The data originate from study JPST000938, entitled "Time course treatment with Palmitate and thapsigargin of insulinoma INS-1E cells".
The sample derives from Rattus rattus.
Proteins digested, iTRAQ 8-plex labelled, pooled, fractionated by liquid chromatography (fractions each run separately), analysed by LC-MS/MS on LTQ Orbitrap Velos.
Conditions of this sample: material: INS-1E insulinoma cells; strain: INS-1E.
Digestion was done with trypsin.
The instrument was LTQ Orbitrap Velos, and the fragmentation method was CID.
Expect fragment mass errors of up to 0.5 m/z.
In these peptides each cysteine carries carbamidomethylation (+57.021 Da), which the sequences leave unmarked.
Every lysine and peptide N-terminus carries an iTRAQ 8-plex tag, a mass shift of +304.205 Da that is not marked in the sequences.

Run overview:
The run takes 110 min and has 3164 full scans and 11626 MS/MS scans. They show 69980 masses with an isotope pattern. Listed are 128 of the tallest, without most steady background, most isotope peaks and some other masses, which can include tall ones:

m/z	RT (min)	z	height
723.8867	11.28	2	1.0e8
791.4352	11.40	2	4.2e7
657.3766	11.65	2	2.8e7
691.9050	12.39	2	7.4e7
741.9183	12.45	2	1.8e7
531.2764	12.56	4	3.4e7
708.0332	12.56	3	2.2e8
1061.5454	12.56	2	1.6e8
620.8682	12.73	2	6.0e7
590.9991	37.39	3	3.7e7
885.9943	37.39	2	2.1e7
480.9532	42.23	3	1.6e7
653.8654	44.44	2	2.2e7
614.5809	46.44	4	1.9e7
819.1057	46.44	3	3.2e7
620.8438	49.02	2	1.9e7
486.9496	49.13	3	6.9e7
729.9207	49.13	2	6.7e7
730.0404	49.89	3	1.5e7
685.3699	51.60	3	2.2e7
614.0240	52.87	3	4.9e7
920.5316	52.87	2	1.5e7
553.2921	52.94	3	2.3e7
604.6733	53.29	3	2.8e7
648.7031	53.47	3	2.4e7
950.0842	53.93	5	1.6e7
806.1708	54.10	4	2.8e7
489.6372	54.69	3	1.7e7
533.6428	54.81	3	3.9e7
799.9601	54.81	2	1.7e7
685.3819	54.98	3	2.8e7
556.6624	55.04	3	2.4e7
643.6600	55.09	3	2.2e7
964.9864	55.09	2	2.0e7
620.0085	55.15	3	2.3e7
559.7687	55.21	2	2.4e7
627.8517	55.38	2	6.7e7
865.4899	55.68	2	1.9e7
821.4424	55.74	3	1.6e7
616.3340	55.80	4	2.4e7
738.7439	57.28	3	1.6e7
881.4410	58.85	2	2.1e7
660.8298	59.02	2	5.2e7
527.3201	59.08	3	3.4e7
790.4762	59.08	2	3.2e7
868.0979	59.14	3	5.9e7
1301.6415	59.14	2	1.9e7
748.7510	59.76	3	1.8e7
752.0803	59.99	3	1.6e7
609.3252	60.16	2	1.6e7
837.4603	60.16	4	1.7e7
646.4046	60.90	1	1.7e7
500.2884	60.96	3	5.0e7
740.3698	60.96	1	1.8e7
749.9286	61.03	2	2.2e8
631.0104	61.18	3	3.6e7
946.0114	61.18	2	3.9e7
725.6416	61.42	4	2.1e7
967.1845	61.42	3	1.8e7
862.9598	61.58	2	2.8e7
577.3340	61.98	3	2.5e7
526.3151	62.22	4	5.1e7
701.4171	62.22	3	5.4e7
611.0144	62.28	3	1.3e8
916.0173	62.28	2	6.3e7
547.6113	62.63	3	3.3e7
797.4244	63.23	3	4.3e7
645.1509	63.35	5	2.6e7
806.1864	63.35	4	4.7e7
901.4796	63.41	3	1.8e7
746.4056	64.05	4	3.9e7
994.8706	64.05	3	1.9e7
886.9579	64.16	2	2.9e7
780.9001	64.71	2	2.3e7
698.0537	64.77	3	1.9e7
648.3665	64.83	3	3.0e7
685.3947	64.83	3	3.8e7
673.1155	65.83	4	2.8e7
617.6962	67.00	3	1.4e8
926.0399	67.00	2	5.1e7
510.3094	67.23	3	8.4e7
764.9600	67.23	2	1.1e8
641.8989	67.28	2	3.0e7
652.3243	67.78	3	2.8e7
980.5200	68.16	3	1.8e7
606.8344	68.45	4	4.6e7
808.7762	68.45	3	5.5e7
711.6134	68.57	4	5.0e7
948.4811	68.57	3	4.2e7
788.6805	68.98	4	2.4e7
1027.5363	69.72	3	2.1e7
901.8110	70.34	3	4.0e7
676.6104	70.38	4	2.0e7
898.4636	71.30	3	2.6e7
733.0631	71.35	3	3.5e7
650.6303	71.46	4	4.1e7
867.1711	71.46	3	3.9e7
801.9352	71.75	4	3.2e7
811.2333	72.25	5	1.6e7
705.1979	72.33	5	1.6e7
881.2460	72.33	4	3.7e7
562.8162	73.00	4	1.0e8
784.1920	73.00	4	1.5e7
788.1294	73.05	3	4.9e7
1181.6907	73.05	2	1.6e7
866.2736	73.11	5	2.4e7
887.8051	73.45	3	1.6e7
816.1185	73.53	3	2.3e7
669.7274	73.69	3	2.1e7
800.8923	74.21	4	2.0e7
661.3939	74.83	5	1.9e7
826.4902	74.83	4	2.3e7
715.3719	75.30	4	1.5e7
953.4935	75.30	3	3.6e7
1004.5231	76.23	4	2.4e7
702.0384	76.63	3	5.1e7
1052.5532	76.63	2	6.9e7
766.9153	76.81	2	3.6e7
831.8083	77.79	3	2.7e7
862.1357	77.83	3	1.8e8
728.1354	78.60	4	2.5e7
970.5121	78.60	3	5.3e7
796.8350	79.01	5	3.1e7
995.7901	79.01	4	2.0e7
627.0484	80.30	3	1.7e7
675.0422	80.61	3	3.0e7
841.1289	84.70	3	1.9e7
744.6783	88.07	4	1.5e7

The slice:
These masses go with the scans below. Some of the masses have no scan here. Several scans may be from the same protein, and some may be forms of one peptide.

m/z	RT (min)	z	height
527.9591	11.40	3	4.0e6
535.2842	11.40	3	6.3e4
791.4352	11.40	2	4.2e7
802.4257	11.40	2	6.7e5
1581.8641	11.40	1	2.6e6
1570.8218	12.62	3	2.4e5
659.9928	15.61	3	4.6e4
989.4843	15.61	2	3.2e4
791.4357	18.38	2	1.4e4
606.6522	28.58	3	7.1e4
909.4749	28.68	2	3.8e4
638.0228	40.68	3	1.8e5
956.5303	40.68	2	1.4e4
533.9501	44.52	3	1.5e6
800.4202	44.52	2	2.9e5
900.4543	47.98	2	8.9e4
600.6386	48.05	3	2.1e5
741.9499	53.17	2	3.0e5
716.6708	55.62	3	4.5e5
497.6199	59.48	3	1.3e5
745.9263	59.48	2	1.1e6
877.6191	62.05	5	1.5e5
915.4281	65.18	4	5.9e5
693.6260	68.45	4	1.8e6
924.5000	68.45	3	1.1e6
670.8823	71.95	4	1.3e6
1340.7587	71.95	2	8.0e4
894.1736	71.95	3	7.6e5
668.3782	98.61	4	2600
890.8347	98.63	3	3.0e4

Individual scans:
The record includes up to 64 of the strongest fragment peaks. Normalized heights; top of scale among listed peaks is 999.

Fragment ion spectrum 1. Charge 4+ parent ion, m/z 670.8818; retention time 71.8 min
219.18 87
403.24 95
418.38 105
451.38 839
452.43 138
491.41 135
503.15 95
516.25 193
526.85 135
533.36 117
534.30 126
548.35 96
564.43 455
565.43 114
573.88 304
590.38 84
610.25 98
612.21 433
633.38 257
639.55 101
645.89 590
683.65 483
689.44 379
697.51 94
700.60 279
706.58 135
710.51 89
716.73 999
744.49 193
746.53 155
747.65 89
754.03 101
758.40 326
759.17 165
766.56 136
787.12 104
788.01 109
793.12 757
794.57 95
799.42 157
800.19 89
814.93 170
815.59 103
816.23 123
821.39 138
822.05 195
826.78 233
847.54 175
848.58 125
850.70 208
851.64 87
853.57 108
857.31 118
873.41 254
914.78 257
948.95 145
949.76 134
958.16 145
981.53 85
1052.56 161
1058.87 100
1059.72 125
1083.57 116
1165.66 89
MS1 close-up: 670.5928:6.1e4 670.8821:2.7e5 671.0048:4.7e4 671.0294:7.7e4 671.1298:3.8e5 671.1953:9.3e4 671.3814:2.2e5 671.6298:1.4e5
Ranking:
  EVGVYEALKDDSW[+15.9949]LK | highly likely, 90%
Protein: Malate dehydrogenase, cytoplasmic (Mdh1, O88989, Rattus norvegicus)
Annotated peaks:
m/z 451.38: y1
m/z 564.43: y2
m/z 766.56: y3
m/z 853.57: y4
m/z 1083.57: y6
m/z 758.40: y7++
m/z 814.93: y8++
m/z 850.70: y9++
m/z 716.73: y13+++
m/z 533.36: b2
m/z 590.38: b3
m/z 689.44: b4
m/z 981.53: b6
m/z 1052.56: b7
m/z 526.85: b7++
m/z 1165.66: b8
m/z 799.42: b9++
m/z 857.31: b10++
m/z 914.78: b11++
m/z 958.16: b12++
m/z 452.43: y1 iso1
m/z 565.43: y2 iso1

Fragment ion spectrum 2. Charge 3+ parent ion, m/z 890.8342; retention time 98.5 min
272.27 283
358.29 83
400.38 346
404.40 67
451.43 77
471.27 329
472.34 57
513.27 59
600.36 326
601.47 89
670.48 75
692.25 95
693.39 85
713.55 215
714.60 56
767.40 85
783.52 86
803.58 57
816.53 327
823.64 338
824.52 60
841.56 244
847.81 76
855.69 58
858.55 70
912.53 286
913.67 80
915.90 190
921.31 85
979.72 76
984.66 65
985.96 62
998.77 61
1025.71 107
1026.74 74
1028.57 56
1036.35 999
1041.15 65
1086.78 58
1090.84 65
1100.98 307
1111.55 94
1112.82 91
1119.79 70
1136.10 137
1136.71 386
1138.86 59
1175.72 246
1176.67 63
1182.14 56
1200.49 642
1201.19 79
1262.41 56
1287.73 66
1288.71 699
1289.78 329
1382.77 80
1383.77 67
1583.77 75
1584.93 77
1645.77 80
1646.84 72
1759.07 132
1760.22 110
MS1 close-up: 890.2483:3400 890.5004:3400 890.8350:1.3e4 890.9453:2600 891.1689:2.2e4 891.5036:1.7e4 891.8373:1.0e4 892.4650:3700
Ranking:
  VGAGNLPDFLPFLLAQIEAQPR | almost certain, 99%
Protein: Cullin-associated NEDD8-dissociated protein 2 (Cand2, Q9R0L4, Rattus norvegicus)
Annotated peaks:
m/z 272.27: y2
m/z 400.38: y3
m/z 471.27: y4
m/z 600.36: y5
m/z 713.55: y6
m/z 841.56: y7
m/z 912.53: y8
m/z 1025.71: y9
m/z 513.27: y9++
m/z 1138.86: y10
m/z 1382.77: y12
m/z 692.25: y12++
m/z 984.66: y17++
m/z 404.40: b1
m/z 816.53: b6
m/z 1028.57: b8
m/z 1175.72: b9
m/z 1288.71: b10
m/z 767.40: b12++
m/z 823.64: b13++
m/z 1759.07: b14
m/z 915.90: b15++
m/z 979.72: b16++
m/z 1036.35: b17++
m/z 1100.98: b18++
m/z 1136.10: b19++
m/z 1200.49: b20++
m/z 472.34: y4 iso1
m/z 601.47: y5 iso1
m/z 714.60: y6 iso1
m/z 1026.74: y9 iso1
m/z 1176.67: b9 iso1
m/z 1289.78: b10 iso1
m/z 1383.77: y12 iso1
m/z 1760.22: b14 iso1

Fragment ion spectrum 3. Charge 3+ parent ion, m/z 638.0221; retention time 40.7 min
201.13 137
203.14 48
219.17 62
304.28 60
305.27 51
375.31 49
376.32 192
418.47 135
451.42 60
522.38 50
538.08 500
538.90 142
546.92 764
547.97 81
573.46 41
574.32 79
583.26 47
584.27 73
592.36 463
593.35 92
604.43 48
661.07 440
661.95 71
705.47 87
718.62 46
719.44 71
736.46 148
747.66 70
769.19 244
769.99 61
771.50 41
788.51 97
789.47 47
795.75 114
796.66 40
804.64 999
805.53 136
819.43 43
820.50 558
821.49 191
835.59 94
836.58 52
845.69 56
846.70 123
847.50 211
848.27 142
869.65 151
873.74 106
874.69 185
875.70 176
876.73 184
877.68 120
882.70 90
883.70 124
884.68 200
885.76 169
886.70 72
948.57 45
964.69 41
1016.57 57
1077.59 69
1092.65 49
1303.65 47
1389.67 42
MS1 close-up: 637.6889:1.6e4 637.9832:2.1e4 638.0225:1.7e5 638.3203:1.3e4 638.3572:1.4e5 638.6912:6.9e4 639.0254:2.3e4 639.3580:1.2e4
Ranking:
  ATDLDQEVKER | almost certain, 99%
Protein: Cullin-associated NEDD8-dissociated protein 2 (Cand2, Q9R0L4, Rattus norvegicus)
Annotated peaks:
m/z 304.28: y2
m/z 736.46: y3
m/z 835.59: y4
m/z 418.47: y4++
m/z 964.69: y5
m/z 1092.65: y6
m/z 546.92: y6++
m/z 604.43: y7++
m/z 661.07: y8++
m/z 769.19: y10++
m/z 376.32: b1
m/z 592.36: b3
m/z 705.47: b4
m/z 820.50: b5
m/z 948.57: b6
m/z 1077.59: b7
m/z 804.64: b9++
m/z 869.65: b10++
m/z 719.44: y3-NH3
m/z 538.08: y6-H2O++
m/z 574.32: b3-H2O
m/z 593.35: b3 iso1
m/z 821.49: b5 iso1
m/z 836.58: y4 iso1

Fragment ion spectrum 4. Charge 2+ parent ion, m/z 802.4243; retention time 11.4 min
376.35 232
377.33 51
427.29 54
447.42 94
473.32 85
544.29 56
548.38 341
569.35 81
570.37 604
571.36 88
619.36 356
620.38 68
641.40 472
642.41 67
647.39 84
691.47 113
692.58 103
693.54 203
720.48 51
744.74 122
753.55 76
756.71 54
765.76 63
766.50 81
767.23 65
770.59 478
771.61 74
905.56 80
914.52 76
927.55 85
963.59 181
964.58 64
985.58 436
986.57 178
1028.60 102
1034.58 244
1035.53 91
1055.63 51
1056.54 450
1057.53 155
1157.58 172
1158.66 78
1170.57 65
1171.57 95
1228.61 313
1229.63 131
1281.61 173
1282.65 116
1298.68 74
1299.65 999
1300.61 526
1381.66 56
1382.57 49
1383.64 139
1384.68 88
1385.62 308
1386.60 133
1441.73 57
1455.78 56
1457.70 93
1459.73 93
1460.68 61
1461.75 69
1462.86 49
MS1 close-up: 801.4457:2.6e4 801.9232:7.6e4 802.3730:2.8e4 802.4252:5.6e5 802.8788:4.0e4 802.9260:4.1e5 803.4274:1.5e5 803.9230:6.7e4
Ranking:
  AAGDASQEPK with a sodium ion in place of a proton (+21.982 Da) (unlocalised) | highly likely, 90%
Protein: High mobility group nucleosome-binding domain-containing protein 5 (Hmgn5, B4F777, Rattus norvegicus)
Annotated peaks:
m/z 548.38: y2
m/z 914.52: y5
m/z 985.58: y6
m/z 1157.58: y8
m/z 1228.61: y9
m/z 376.35: b1
m/z 447.42: b2
m/z 619.36: b4
m/z 905.56: b7
m/z 1056.54: b8
m/z 570.37: y8-H2O++
m/z 377.33: b1 iso1
m/z 620.38: b4 iso1
m/z 986.57: y6 iso1
m/z 1057.53: b8 iso1
m/z 1158.66: y8 iso1
m/z 1229.63: y9 iso1

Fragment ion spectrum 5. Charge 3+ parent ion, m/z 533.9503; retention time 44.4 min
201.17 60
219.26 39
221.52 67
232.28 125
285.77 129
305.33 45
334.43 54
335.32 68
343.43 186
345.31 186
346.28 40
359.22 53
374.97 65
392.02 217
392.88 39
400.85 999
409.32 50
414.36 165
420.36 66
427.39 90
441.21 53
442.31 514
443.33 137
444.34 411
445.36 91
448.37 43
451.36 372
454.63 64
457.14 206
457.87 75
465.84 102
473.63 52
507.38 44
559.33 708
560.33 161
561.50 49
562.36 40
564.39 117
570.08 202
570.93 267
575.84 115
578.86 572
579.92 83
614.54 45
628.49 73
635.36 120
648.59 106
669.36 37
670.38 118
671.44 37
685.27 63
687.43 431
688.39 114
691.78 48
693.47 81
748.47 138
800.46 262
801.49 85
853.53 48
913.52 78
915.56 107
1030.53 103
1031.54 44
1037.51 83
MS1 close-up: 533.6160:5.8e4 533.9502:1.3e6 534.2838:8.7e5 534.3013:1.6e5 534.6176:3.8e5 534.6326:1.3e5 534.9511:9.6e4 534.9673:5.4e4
Ranking:
  HQDDLQDVIGR | almost certain, 99%
Protein: Deoxyribonuclease TATDN1 (Tatdn1, A0A8I6AHP3, Rattus norvegicus)
Annotated peaks:
m/z 232.28: y2
m/z 345.31: y3
m/z 444.34: y4
m/z 559.33: y5
m/z 687.43: y6
m/z 915.56: y8
m/z 1030.53: y9
m/z 442.31: b1
m/z 285.77: b2++
m/z 343.43: b3++
m/z 913.52: b5
m/z 457.14: b5++
m/z 578.86: b7++
m/z 628.49: b8++
m/z 427.39: y4-NH3
m/z 669.36: y6-H2O
m/z 670.38: y6-NH3
m/z 335.32: y6-H2O++
m/z 448.37: b5-H2O++
m/z 414.36: a1
m/z 400.85: y7++ or b4++
m/z 800.46: b4 or y7
m/z 443.33: b1 iso1
m/z 445.36: y4 iso1
m/z 560.33: y5 iso1
m/z 671.44: y6-NH3 iso1
m/z 688.39: y6 iso1
m/z 1031.54: y9 iso1

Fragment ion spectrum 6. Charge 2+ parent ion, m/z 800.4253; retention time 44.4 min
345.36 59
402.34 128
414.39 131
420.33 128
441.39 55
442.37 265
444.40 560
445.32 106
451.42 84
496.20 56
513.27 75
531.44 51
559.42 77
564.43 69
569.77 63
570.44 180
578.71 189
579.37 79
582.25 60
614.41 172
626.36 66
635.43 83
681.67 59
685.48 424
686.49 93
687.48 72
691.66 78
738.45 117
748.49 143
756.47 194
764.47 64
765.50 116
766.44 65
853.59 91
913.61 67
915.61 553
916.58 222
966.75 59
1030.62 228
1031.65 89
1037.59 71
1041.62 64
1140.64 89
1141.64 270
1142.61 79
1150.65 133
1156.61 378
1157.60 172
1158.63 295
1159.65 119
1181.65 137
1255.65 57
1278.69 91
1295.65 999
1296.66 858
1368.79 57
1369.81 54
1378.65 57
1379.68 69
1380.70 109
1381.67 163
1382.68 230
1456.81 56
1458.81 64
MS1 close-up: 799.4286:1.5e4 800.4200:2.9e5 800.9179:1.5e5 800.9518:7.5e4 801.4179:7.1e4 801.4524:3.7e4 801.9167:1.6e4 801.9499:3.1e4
The same neutral mass as scan 5, in a different charge state and at about the same time. Recurring here: scan 5's b1, b5, y3, y4, y5, y8 and y9.
Ranking:
  HQDDLQDVIGR | almost certain, 99%
Protein: Deoxyribonuclease TATDN1 (Tatdn1, A0A8I6AHP3, Rattus norvegicus)
Annotated peaks:
m/z 345.36: y3
m/z 444.40: y4
m/z 559.42: y5
m/z 915.61: y8
m/z 1030.62: y9
m/z 1158.63: y10
m/z 442.37: b1
m/z 570.44: b2
m/z 685.48: b3
m/z 913.61: b5
m/z 1041.62: b6
m/z 1156.61: b7
m/z 1255.65: b8
m/z 1368.79: b9
m/z 1140.64: y10-H2O
m/z 1141.64: y10-NH3
m/z 414.39: a1
m/z 445.32: y4 iso1
m/z 686.49: b3 iso1
m/z 916.58: y8 iso1
m/z 1031.65: y9 iso1
m/z 1142.61: y10-NH3 iso1
m/z 1157.60: b7 iso1
m/z 1159.65: y10 iso1
m/z 1369.81: b9 iso1

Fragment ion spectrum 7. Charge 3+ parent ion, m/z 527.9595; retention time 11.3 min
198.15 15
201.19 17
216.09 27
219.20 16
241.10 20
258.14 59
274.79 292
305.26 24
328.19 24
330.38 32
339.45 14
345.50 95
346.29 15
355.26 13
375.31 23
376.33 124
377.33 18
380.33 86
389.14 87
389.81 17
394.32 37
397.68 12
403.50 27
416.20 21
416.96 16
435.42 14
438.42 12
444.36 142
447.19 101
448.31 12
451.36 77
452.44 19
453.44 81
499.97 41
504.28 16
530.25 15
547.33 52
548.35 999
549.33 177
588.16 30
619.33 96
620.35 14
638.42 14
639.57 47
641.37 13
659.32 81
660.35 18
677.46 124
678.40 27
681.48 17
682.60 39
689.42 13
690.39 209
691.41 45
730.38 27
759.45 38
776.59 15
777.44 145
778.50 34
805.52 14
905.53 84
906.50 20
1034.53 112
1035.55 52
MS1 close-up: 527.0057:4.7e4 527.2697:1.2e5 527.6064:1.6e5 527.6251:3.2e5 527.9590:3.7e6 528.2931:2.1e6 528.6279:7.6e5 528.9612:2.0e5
Compared with scan 4, this peptide measures about 21.98 Da lighter. The peaks in common include that scan's b1, b4, b7 and y2. Shifted by that mass: scan 4's b8 to 1034.53.
Ranking:
  AAGDASQEPK | almost certain, 99%
Protein: High mobility group nucleosome-binding domain-containing protein 5 (Hmgn5, B4F777, Rattus norvegicus)
Annotated peaks:
m/z 451.36: y1
m/z 548.35: y2
m/z 274.79: y2++
m/z 677.46: y3
m/z 403.50: y4++
m/z 376.33: b1
m/z 619.33: b4
m/z 690.39: b5
m/z 777.44: b6
m/z 389.14: b6++
m/z 905.53: b7
m/z 453.44: b7++
m/z 1034.53: b8
m/z 759.45: b6-H2O
m/z 380.33: b6-H2O++
m/z 444.36: b7-H2O++
m/z 447.19: b2 or y5++
m/z 377.33: b1 iso1
m/z 452.44: y1 iso1
m/z 549.33: y2 iso1
m/z 620.35: b4 iso1
m/z 678.40: y3 iso1
m/z 691.41: b5 iso1
m/z 778.50: b6 iso1
m/z 906.50: b7 iso1
m/z 1035.55: b8 iso1

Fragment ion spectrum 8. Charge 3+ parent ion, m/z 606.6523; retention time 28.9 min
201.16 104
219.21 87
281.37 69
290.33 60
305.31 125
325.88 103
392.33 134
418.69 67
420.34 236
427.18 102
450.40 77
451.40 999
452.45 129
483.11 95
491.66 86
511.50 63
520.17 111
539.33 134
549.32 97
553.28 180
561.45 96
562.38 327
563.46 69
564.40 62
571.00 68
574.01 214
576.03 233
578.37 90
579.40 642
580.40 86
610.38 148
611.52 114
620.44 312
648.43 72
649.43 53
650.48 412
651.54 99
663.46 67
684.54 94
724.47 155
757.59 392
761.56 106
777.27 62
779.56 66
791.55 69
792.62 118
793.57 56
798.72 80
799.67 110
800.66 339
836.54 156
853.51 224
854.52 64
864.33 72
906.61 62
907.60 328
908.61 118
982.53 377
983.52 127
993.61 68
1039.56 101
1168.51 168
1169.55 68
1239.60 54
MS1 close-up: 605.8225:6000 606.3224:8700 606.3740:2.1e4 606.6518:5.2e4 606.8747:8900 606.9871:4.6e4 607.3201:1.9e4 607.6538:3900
Ranking:
  SFANEEGEAQK | almost certain, 99%
Protein: Antigen peptide transporter 1 (Tap1, P36370, Rattus norvegicus)
Annotated peaks:
m/z 451.40: y1
m/z 579.40: y2
m/z 290.33: y2++
m/z 650.48: y3
m/z 325.88: y3++
m/z 779.56: y4
m/z 836.54: y5
m/z 392.33: b1
m/z 539.33: b2
m/z 610.38: b3
m/z 724.47: b4
m/z 853.51: b5
m/z 427.18: b5++
m/z 982.53: b6
m/z 491.66: b6++
m/z 1039.56: b7
m/z 520.17: b7++
m/z 1168.51: b8
m/z 1239.60: b9
m/z 620.44: b9++
m/z 684.54: b10++
m/z 561.45: y2-H2O
m/z 562.38: y2-NH3
m/z 761.56: y4-H2O
m/z 576.03: b8-H2O++
m/z 452.45: y1 iso1
m/z 563.46: y2-NH3 iso1
m/z 580.40: y2 iso1
m/z 651.54: y3 iso1
m/z 854.52: b5 iso1
m/z 983.52: b6 iso1
m/z 1169.55: b8 iso1

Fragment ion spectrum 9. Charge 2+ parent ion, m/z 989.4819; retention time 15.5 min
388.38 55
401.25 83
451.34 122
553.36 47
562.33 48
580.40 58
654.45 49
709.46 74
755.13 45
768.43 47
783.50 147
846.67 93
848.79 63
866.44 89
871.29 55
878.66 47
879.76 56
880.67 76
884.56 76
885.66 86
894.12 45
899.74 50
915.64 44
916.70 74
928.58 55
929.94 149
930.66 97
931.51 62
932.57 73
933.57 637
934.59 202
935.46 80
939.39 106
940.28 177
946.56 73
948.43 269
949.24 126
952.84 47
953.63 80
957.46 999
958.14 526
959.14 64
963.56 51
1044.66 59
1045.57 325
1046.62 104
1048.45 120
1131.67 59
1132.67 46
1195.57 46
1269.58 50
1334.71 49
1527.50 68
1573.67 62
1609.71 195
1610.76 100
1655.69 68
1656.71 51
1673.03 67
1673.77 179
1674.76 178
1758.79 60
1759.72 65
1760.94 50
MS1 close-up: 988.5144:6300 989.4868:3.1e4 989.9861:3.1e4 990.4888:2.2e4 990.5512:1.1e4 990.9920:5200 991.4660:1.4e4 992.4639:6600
Ranking:
  TFTEM[+15.9949]DSHEEK | almost certain, 99%
Protein: Coatomer subunit delta (Arcn1, Q66H80, Rattus norvegicus)
Annotated peaks:
m/z 451.34: y1
m/z 580.40: y2
m/z 709.46: y3
m/z 846.67: y4
m/z 933.57: y5
m/z 1048.45: y6
m/z 1195.57: y7
m/z 553.36: b2
m/z 654.45: b3
m/z 783.50: b4
m/z 930.66: b5
m/z 1045.57: b6
m/z 1269.58: b8
m/z 562.33: y2-H2O
m/z 915.64: y5-H2O
m/z 931.51: b5 iso1
m/z 934.59: y5 iso1
m/z 1046.62: b6 iso1

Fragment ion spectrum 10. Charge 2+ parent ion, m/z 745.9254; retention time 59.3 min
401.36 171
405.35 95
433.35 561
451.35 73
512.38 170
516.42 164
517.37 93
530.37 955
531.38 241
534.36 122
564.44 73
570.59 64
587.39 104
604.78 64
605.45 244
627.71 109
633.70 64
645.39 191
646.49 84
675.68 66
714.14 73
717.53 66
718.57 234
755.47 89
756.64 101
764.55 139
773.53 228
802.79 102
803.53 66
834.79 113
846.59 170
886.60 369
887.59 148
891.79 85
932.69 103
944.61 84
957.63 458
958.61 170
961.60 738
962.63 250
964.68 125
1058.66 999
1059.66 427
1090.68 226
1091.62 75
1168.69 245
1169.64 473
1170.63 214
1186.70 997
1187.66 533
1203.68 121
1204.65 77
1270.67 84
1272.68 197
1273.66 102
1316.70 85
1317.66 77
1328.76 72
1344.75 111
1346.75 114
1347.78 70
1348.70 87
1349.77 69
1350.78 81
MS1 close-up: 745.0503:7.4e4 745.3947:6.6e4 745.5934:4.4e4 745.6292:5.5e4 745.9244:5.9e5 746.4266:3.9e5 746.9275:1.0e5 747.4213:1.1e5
Ranking:
  QTALQDELLR | almost certain, 99%
Protein: Thyroid hormone receptor interactor 11 (Trip11, A0A8I5ZKA2, Rattus norvegicus)
Annotated peaks:
m/z 401.36: y3
m/z 530.37: y4
m/z 645.39: y5
m/z 773.53: y6
m/z 886.60: y7
m/z 957.63: y8
m/z 1058.66: y9
m/z 433.35: b1
m/z 534.36: b2
m/z 605.45: b3
m/z 718.57: b4
m/z 846.59: b5
m/z 961.60: b6
m/z 1090.68: b7
m/z 1203.68: b8
m/z 1316.70: b9
m/z 512.38: y4-H2O
m/z 755.47: y6-H2O
m/z 516.42: b2-H2O
m/z 587.39: b3-H2O
m/z 944.61: b6-NH3
m/z 1186.70: b8-NH3
m/z 405.35: a1
m/z 531.38: y4 iso1
m/z 646.49: y5 iso1
m/z 887.59: y7 iso1
m/z 958.61: y8 iso1
m/z 962.63: b6 iso1
m/z 1059.66: y9 iso1
m/z 1091.62: b7 iso1
m/z 1187.66: b8-NH3 iso1
m/z 1204.65: b8 iso1
m/z 1317.66: b9 iso1

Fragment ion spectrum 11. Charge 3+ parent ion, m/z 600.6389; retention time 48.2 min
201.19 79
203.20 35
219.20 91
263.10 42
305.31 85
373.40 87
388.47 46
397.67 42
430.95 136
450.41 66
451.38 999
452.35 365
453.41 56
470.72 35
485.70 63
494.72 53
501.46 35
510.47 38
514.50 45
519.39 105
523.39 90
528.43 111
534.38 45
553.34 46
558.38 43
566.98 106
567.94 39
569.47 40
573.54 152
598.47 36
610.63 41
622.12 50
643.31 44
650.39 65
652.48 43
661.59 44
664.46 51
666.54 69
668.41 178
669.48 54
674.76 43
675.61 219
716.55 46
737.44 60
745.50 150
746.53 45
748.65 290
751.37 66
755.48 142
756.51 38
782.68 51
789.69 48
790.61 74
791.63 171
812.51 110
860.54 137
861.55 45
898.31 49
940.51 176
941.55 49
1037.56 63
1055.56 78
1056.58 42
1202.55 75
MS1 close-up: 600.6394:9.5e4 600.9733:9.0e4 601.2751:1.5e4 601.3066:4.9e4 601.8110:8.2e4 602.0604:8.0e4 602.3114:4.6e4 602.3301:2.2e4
Ranking:
  FESSGQDM[+15.9949]FK | almost certain, 99%
Protein: Thyroid hormone receptor interactor 11 (Trip11, A0A8I5ZKA2, Rattus norvegicus)
Annotated peaks:
m/z 451.38: y1
m/z 598.47: y2
m/z 745.50: y3
m/z 373.40: y3++
m/z 860.54: y4
m/z 430.95: y4++
m/z 523.39: y6++
m/z 566.98: y7++
m/z 668.41: b3
m/z 755.48: b4
m/z 812.51: b5
m/z 940.51: b6
m/z 1055.56: b7
m/z 528.43: b7++
m/z 1202.55: b8
m/z 675.61: b9++
m/z 650.39: b3-H2O
m/z 737.44: b4-H2O
m/z 1037.56: b7-H2O
m/z 519.39: b7-H2O++
m/z 553.34: a2
m/z 669.48: b3 iso1
m/z 746.53: y3 iso1
m/z 756.51: b4 iso1
m/z 861.55: y4 iso1
m/z 941.55: b6 iso1
m/z 1056.58: b7 iso1

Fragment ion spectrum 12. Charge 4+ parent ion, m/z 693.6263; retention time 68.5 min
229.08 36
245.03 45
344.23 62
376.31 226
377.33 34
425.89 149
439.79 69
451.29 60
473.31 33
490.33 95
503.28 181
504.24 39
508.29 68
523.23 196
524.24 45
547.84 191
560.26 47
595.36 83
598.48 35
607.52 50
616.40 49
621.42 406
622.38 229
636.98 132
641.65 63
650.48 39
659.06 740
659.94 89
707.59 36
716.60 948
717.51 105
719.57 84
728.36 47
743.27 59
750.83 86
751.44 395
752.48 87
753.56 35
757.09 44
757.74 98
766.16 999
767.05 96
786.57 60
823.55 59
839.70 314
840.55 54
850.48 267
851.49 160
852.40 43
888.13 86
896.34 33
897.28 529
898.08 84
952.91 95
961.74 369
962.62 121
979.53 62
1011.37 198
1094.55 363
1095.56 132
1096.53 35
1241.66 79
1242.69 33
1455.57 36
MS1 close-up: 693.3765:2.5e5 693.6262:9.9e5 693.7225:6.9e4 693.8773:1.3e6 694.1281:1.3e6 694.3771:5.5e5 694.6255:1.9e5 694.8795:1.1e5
Ranking:
  AM[+15.9949]VEVEDFVDPNGKISLQR | almost certain, 99%
Protein: Golgi brefeldin A resistant guanine nucleotide exchange factor 1 (Gbf1, F1M8X9, Rattus norvegicus)
Annotated peaks:
m/z 503.28: y4
m/z 616.40: y5
m/z 659.06: y9++
m/z 716.60: y10++
m/z 766.16: y11++
m/z 839.70: y12++
m/z 897.28: y13++
m/z 961.74: y14++
m/z 1011.37: y15++
m/z 376.31: b1
m/z 523.23: b2
m/z 751.44: b4
m/z 850.48: b5
m/z 425.89: b5++
m/z 979.53: b6
m/z 490.33: b6++
m/z 1094.55: b7
m/z 547.84: b7++
m/z 1241.66: b8
m/z 621.42: b8++
m/z 1455.57: b10
m/z 728.36: b10++
m/z 707.59: y10-H2O++
m/z 757.09: y11-H2O++
m/z 888.13: y13-H2O++
m/z 719.57: b10-H2O++
m/z 377.33: b1 iso1
m/z 504.24: y4 iso1
m/z 524.24: b2 iso1
m/z 752.48: b4 iso1
m/z 851.49: b5 iso1
m/z 1095.56: b7 iso1
m/z 1242.69: b8 iso1

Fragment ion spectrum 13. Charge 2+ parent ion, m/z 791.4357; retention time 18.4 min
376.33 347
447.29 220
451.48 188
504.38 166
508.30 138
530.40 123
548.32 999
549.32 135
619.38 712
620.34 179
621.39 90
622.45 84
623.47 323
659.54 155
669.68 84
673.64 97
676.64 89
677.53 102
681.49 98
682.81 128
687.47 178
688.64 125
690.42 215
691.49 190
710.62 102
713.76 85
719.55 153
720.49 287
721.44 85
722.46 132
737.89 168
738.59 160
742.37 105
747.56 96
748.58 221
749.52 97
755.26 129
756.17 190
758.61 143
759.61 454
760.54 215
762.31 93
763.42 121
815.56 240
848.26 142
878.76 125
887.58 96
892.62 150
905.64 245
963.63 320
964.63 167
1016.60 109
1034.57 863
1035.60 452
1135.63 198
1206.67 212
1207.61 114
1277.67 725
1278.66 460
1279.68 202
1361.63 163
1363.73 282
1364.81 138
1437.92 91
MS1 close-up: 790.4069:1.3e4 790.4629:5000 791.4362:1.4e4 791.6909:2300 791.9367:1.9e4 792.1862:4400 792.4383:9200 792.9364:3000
The same neutral mass as scan 7, in a different charge state, but 7 min later. The peaks in common include that scan's b1, b4, b5, b7, b8, y1, y2 and y3.
Ranking:
  AAGDASQEPK | almost certain, 99%
Protein: High mobility group nucleosome-binding domain-containing protein 5 (Hmgn5, B4F777, Rattus norvegicus)
Annotated peaks:
m/z 451.48: y1
m/z 548.32: y2
m/z 677.53: y3
m/z 892.62: y5
m/z 963.63: y6
m/z 1135.63: y8
m/z 1206.67: y9
m/z 376.33: b1
m/z 447.29: b2
m/z 504.38: b3
m/z 619.38: b4
m/z 690.42: b5
m/z 905.64: b7
m/z 1034.57: b8
m/z 530.40: y2-H2O
m/z 887.58: b7-H2O
m/z 1016.60: b8-H2O
m/z 549.32: y2 iso1
m/z 620.34: b4 iso1
m/z 964.63: y6 iso1
m/z 1035.60: b8 iso1
m/z 1207.61: y9 iso1

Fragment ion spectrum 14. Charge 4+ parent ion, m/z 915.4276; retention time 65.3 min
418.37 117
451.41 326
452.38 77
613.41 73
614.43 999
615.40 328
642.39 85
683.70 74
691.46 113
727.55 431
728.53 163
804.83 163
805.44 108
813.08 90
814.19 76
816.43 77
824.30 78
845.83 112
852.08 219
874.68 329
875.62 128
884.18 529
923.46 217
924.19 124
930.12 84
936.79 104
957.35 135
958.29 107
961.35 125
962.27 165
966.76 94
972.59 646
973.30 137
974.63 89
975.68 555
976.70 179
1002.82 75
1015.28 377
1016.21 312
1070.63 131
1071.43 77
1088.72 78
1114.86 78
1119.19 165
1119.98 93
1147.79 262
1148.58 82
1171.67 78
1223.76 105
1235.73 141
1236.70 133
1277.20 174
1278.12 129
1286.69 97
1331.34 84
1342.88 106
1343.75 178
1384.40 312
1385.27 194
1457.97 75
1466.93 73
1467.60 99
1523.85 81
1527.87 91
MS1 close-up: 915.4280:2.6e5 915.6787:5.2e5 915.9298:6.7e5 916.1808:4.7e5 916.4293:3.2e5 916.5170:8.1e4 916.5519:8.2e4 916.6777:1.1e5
Ranking: no peptide assigned

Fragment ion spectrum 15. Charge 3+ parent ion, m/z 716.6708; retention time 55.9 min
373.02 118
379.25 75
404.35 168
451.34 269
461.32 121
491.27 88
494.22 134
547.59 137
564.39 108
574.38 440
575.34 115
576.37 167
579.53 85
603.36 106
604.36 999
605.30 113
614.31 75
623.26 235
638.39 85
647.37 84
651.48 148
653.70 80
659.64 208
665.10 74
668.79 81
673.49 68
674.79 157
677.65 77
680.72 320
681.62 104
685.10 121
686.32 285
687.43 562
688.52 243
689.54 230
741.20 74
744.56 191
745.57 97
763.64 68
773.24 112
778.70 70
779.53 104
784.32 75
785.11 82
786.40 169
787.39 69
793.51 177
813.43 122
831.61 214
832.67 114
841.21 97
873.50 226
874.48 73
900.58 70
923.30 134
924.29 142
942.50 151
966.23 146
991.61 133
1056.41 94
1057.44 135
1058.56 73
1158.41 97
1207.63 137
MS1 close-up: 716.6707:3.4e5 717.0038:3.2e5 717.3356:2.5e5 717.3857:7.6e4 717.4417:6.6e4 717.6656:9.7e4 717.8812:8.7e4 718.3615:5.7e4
Ranking:
  VGLIGSCTNS[-18.0106]SYEDM[+15.9949]GR | more likely than not, 70%
  VGLIGSCTNSS[-18.0106]YEDM[+15.9949]GR | less likely, 10%
  VGLIGSCT[-18.0106]NSSYEDM[+15.9949]GR | less likely, 10%
Protein: Aconitate hydratase, mitochondrial (Aco2, Q9ER34, Rattus norvegicus)
Annotated peaks for the first candidate:
m/z 379.25: y3
m/z 494.22: y4
m/z 623.26: y5
m/z 786.40: y6
m/z 873.50: y7
m/z 942.50: y8
m/z 1056.41: y9
m/z 579.53: y10++
m/z 404.35: b1
m/z 461.32: b2
m/z 574.38: b3
m/z 687.43: b4
m/z 744.56: b5
m/z 831.61: b6
m/z 991.61: b7
m/z 638.39: b10++
m/z 763.64: b12++
m/z 575.34: b3 iso1
m/z 688.52: b4 iso1
m/z 745.57: b5 iso1
m/z 787.39: y6 iso1
m/z 832.67: b6 iso1
m/z 874.48: y7 iso1

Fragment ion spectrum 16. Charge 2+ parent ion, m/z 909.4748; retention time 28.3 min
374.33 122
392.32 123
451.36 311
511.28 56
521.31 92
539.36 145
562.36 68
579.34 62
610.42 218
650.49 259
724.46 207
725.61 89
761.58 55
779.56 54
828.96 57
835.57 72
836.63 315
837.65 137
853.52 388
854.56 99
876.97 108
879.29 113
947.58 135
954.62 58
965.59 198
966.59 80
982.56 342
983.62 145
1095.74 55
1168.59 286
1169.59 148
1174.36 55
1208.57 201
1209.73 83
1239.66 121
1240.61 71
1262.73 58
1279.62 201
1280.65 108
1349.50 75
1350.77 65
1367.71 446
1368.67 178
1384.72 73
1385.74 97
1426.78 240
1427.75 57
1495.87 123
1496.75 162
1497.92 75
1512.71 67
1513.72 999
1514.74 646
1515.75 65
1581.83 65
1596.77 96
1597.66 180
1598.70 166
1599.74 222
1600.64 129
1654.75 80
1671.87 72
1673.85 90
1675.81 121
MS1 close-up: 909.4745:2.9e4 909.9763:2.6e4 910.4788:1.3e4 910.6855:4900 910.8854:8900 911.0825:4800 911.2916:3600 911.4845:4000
The same neutral mass as scan 8, in a different charge state. Recurring here: that scan's b6, b8, b9, y1, y2, y3, y4 and y5.
Ranking:
  SFANEEGEAQK | almost certain, 99%
Protein: Antigen peptide transporter 1 (Tap1, P36370, Rattus norvegicus)
Annotated peaks:
m/z 451.36: y1
m/z 579.34: y2
m/z 650.49: y3
m/z 779.56: y4
m/z 836.63: y5
m/z 965.59: y6
m/z 1208.57: y8
m/z 1279.62: y9
m/z 1426.78: y10
m/z 392.32: b1
m/z 539.36: b2
m/z 610.42: b3
m/z 724.46: b4
m/z 853.52: b5
m/z 982.56: b6
m/z 1168.59: b8
m/z 1239.66: b9
m/z 1367.71: b10
m/z 562.36: y2-NH3
m/z 761.58: y4-H2O
m/z 947.58: y6-H2O
m/z 1262.73: y9-NH3
m/z 521.31: b2-H2O
m/z 835.57: b5-H2O
m/z 1350.77: b10-NH3
m/z 511.28: a2
m/z 954.62: a6
m/z 725.61: b4 iso1
m/z 837.65: y5 iso1
m/z 854.56: b5 iso1
m/z 966.59: y6 iso1
m/z 983.62: b6 iso1
m/z 1169.59: b8 iso1
m/z 1209.73: y8 iso1
m/z 1240.61: b9 iso1
m/z 1280.65: y9 iso1
m/z 1368.67: b10 iso1
m/z 1427.75: y10 iso1

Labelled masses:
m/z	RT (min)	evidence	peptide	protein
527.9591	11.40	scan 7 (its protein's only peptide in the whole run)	AAGDASQEPK	Hmgn5 (rests on one peptide)
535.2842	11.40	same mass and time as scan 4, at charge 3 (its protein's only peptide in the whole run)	AAGDASQEPK plus a sodium ion in place of a proton (+21.982 Da), site not determined	Hmgn5 (rests on one peptide)
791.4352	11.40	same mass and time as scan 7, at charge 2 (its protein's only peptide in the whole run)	AAGDASQEPK	Hmgn5 (rests on one peptide)
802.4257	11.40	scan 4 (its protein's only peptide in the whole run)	AAGDASQEPK and a sodium ion in place of a proton (+21.982 Da), position not fixed by the fragments	Hmgn5 (rests on one peptide)
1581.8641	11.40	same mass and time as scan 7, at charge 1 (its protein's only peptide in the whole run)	AAGDASQEPK	Hmgn5 (rests on one peptide)
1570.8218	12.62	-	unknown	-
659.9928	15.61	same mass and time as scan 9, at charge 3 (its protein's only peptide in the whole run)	TFTEM[+15.9949]DSHEEK	Arcn1 (rests on one peptide)
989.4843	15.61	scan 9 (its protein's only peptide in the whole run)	TFTEM[+15.9949]DSHEEK	Arcn1 (rests on one peptide)
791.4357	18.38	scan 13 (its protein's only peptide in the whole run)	AAGDASQEPK	Hmgn5 (rests on one peptide)
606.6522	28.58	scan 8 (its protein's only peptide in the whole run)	SFANEEGEAQK	Tap1 (rests on one peptide)
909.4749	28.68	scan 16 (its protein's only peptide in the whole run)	SFANEEGEAQK	Tap1 (rests on one peptide)
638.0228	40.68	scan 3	ATDLDQEVKER	Cand2
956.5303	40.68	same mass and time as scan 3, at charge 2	ATDLDQEVKER	Cand2
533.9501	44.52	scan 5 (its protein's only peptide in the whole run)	HQDDLQDVIGR	Tatdn1 (rests on one peptide)
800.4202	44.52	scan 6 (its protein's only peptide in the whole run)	HQDDLQDVIGR	Tatdn1 (rests on one peptide)
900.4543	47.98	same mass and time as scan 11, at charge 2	FESSGQDM[+15.9949]FK	Trip11
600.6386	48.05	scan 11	FESSGQDM[+15.9949]FK	Trip11
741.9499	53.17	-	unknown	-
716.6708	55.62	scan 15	VGLIGSCTNS[-18.0106]SYEDM[+15.9949]GR (site uncertain)	Aco2
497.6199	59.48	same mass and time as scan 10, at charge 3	QTALQDELLR	Trip11
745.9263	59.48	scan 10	QTALQDELLR	Trip11
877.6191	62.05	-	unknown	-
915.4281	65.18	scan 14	unknown	-
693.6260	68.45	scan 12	AM[+15.9949]VEVEDFVDPNGKISLQR	Gbf1
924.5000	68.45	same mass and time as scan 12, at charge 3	AM[+15.9949]VEVEDFVDPNGKISLQR	Gbf1
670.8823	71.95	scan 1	EVGVYEALKDDSW[+15.9949]LK	Mdh1
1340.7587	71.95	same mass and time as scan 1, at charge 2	EVGVYEALKDDSW[+15.9949]LK	Mdh1
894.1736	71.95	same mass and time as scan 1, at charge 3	EVGVYEALKDDSW[+15.9949]LK	Mdh1
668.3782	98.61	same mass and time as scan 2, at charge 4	VGAGNLPDFLPFLLAQIEAQPR	Cand2
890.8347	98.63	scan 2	VGAGNLPDFLPFLLAQIEAQPR	Cand2

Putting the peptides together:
- Scans 2 and 3: 2 peptides of Cullin-associated NEDD8-dissociated protein 2 (Cand2, Q9R0L4, Rattus norvegicus). These scans cover residues 617-627 and 925-946 of its 1273 residues.
- Scans 10 and 11: 2 peptides of Thyroid hormone receptor interactor 11 (Trip11, A0A8I5ZKA2, Rattus norvegicus). These scans cover residues 114-123 and 1107-1116 of its 1914 residues.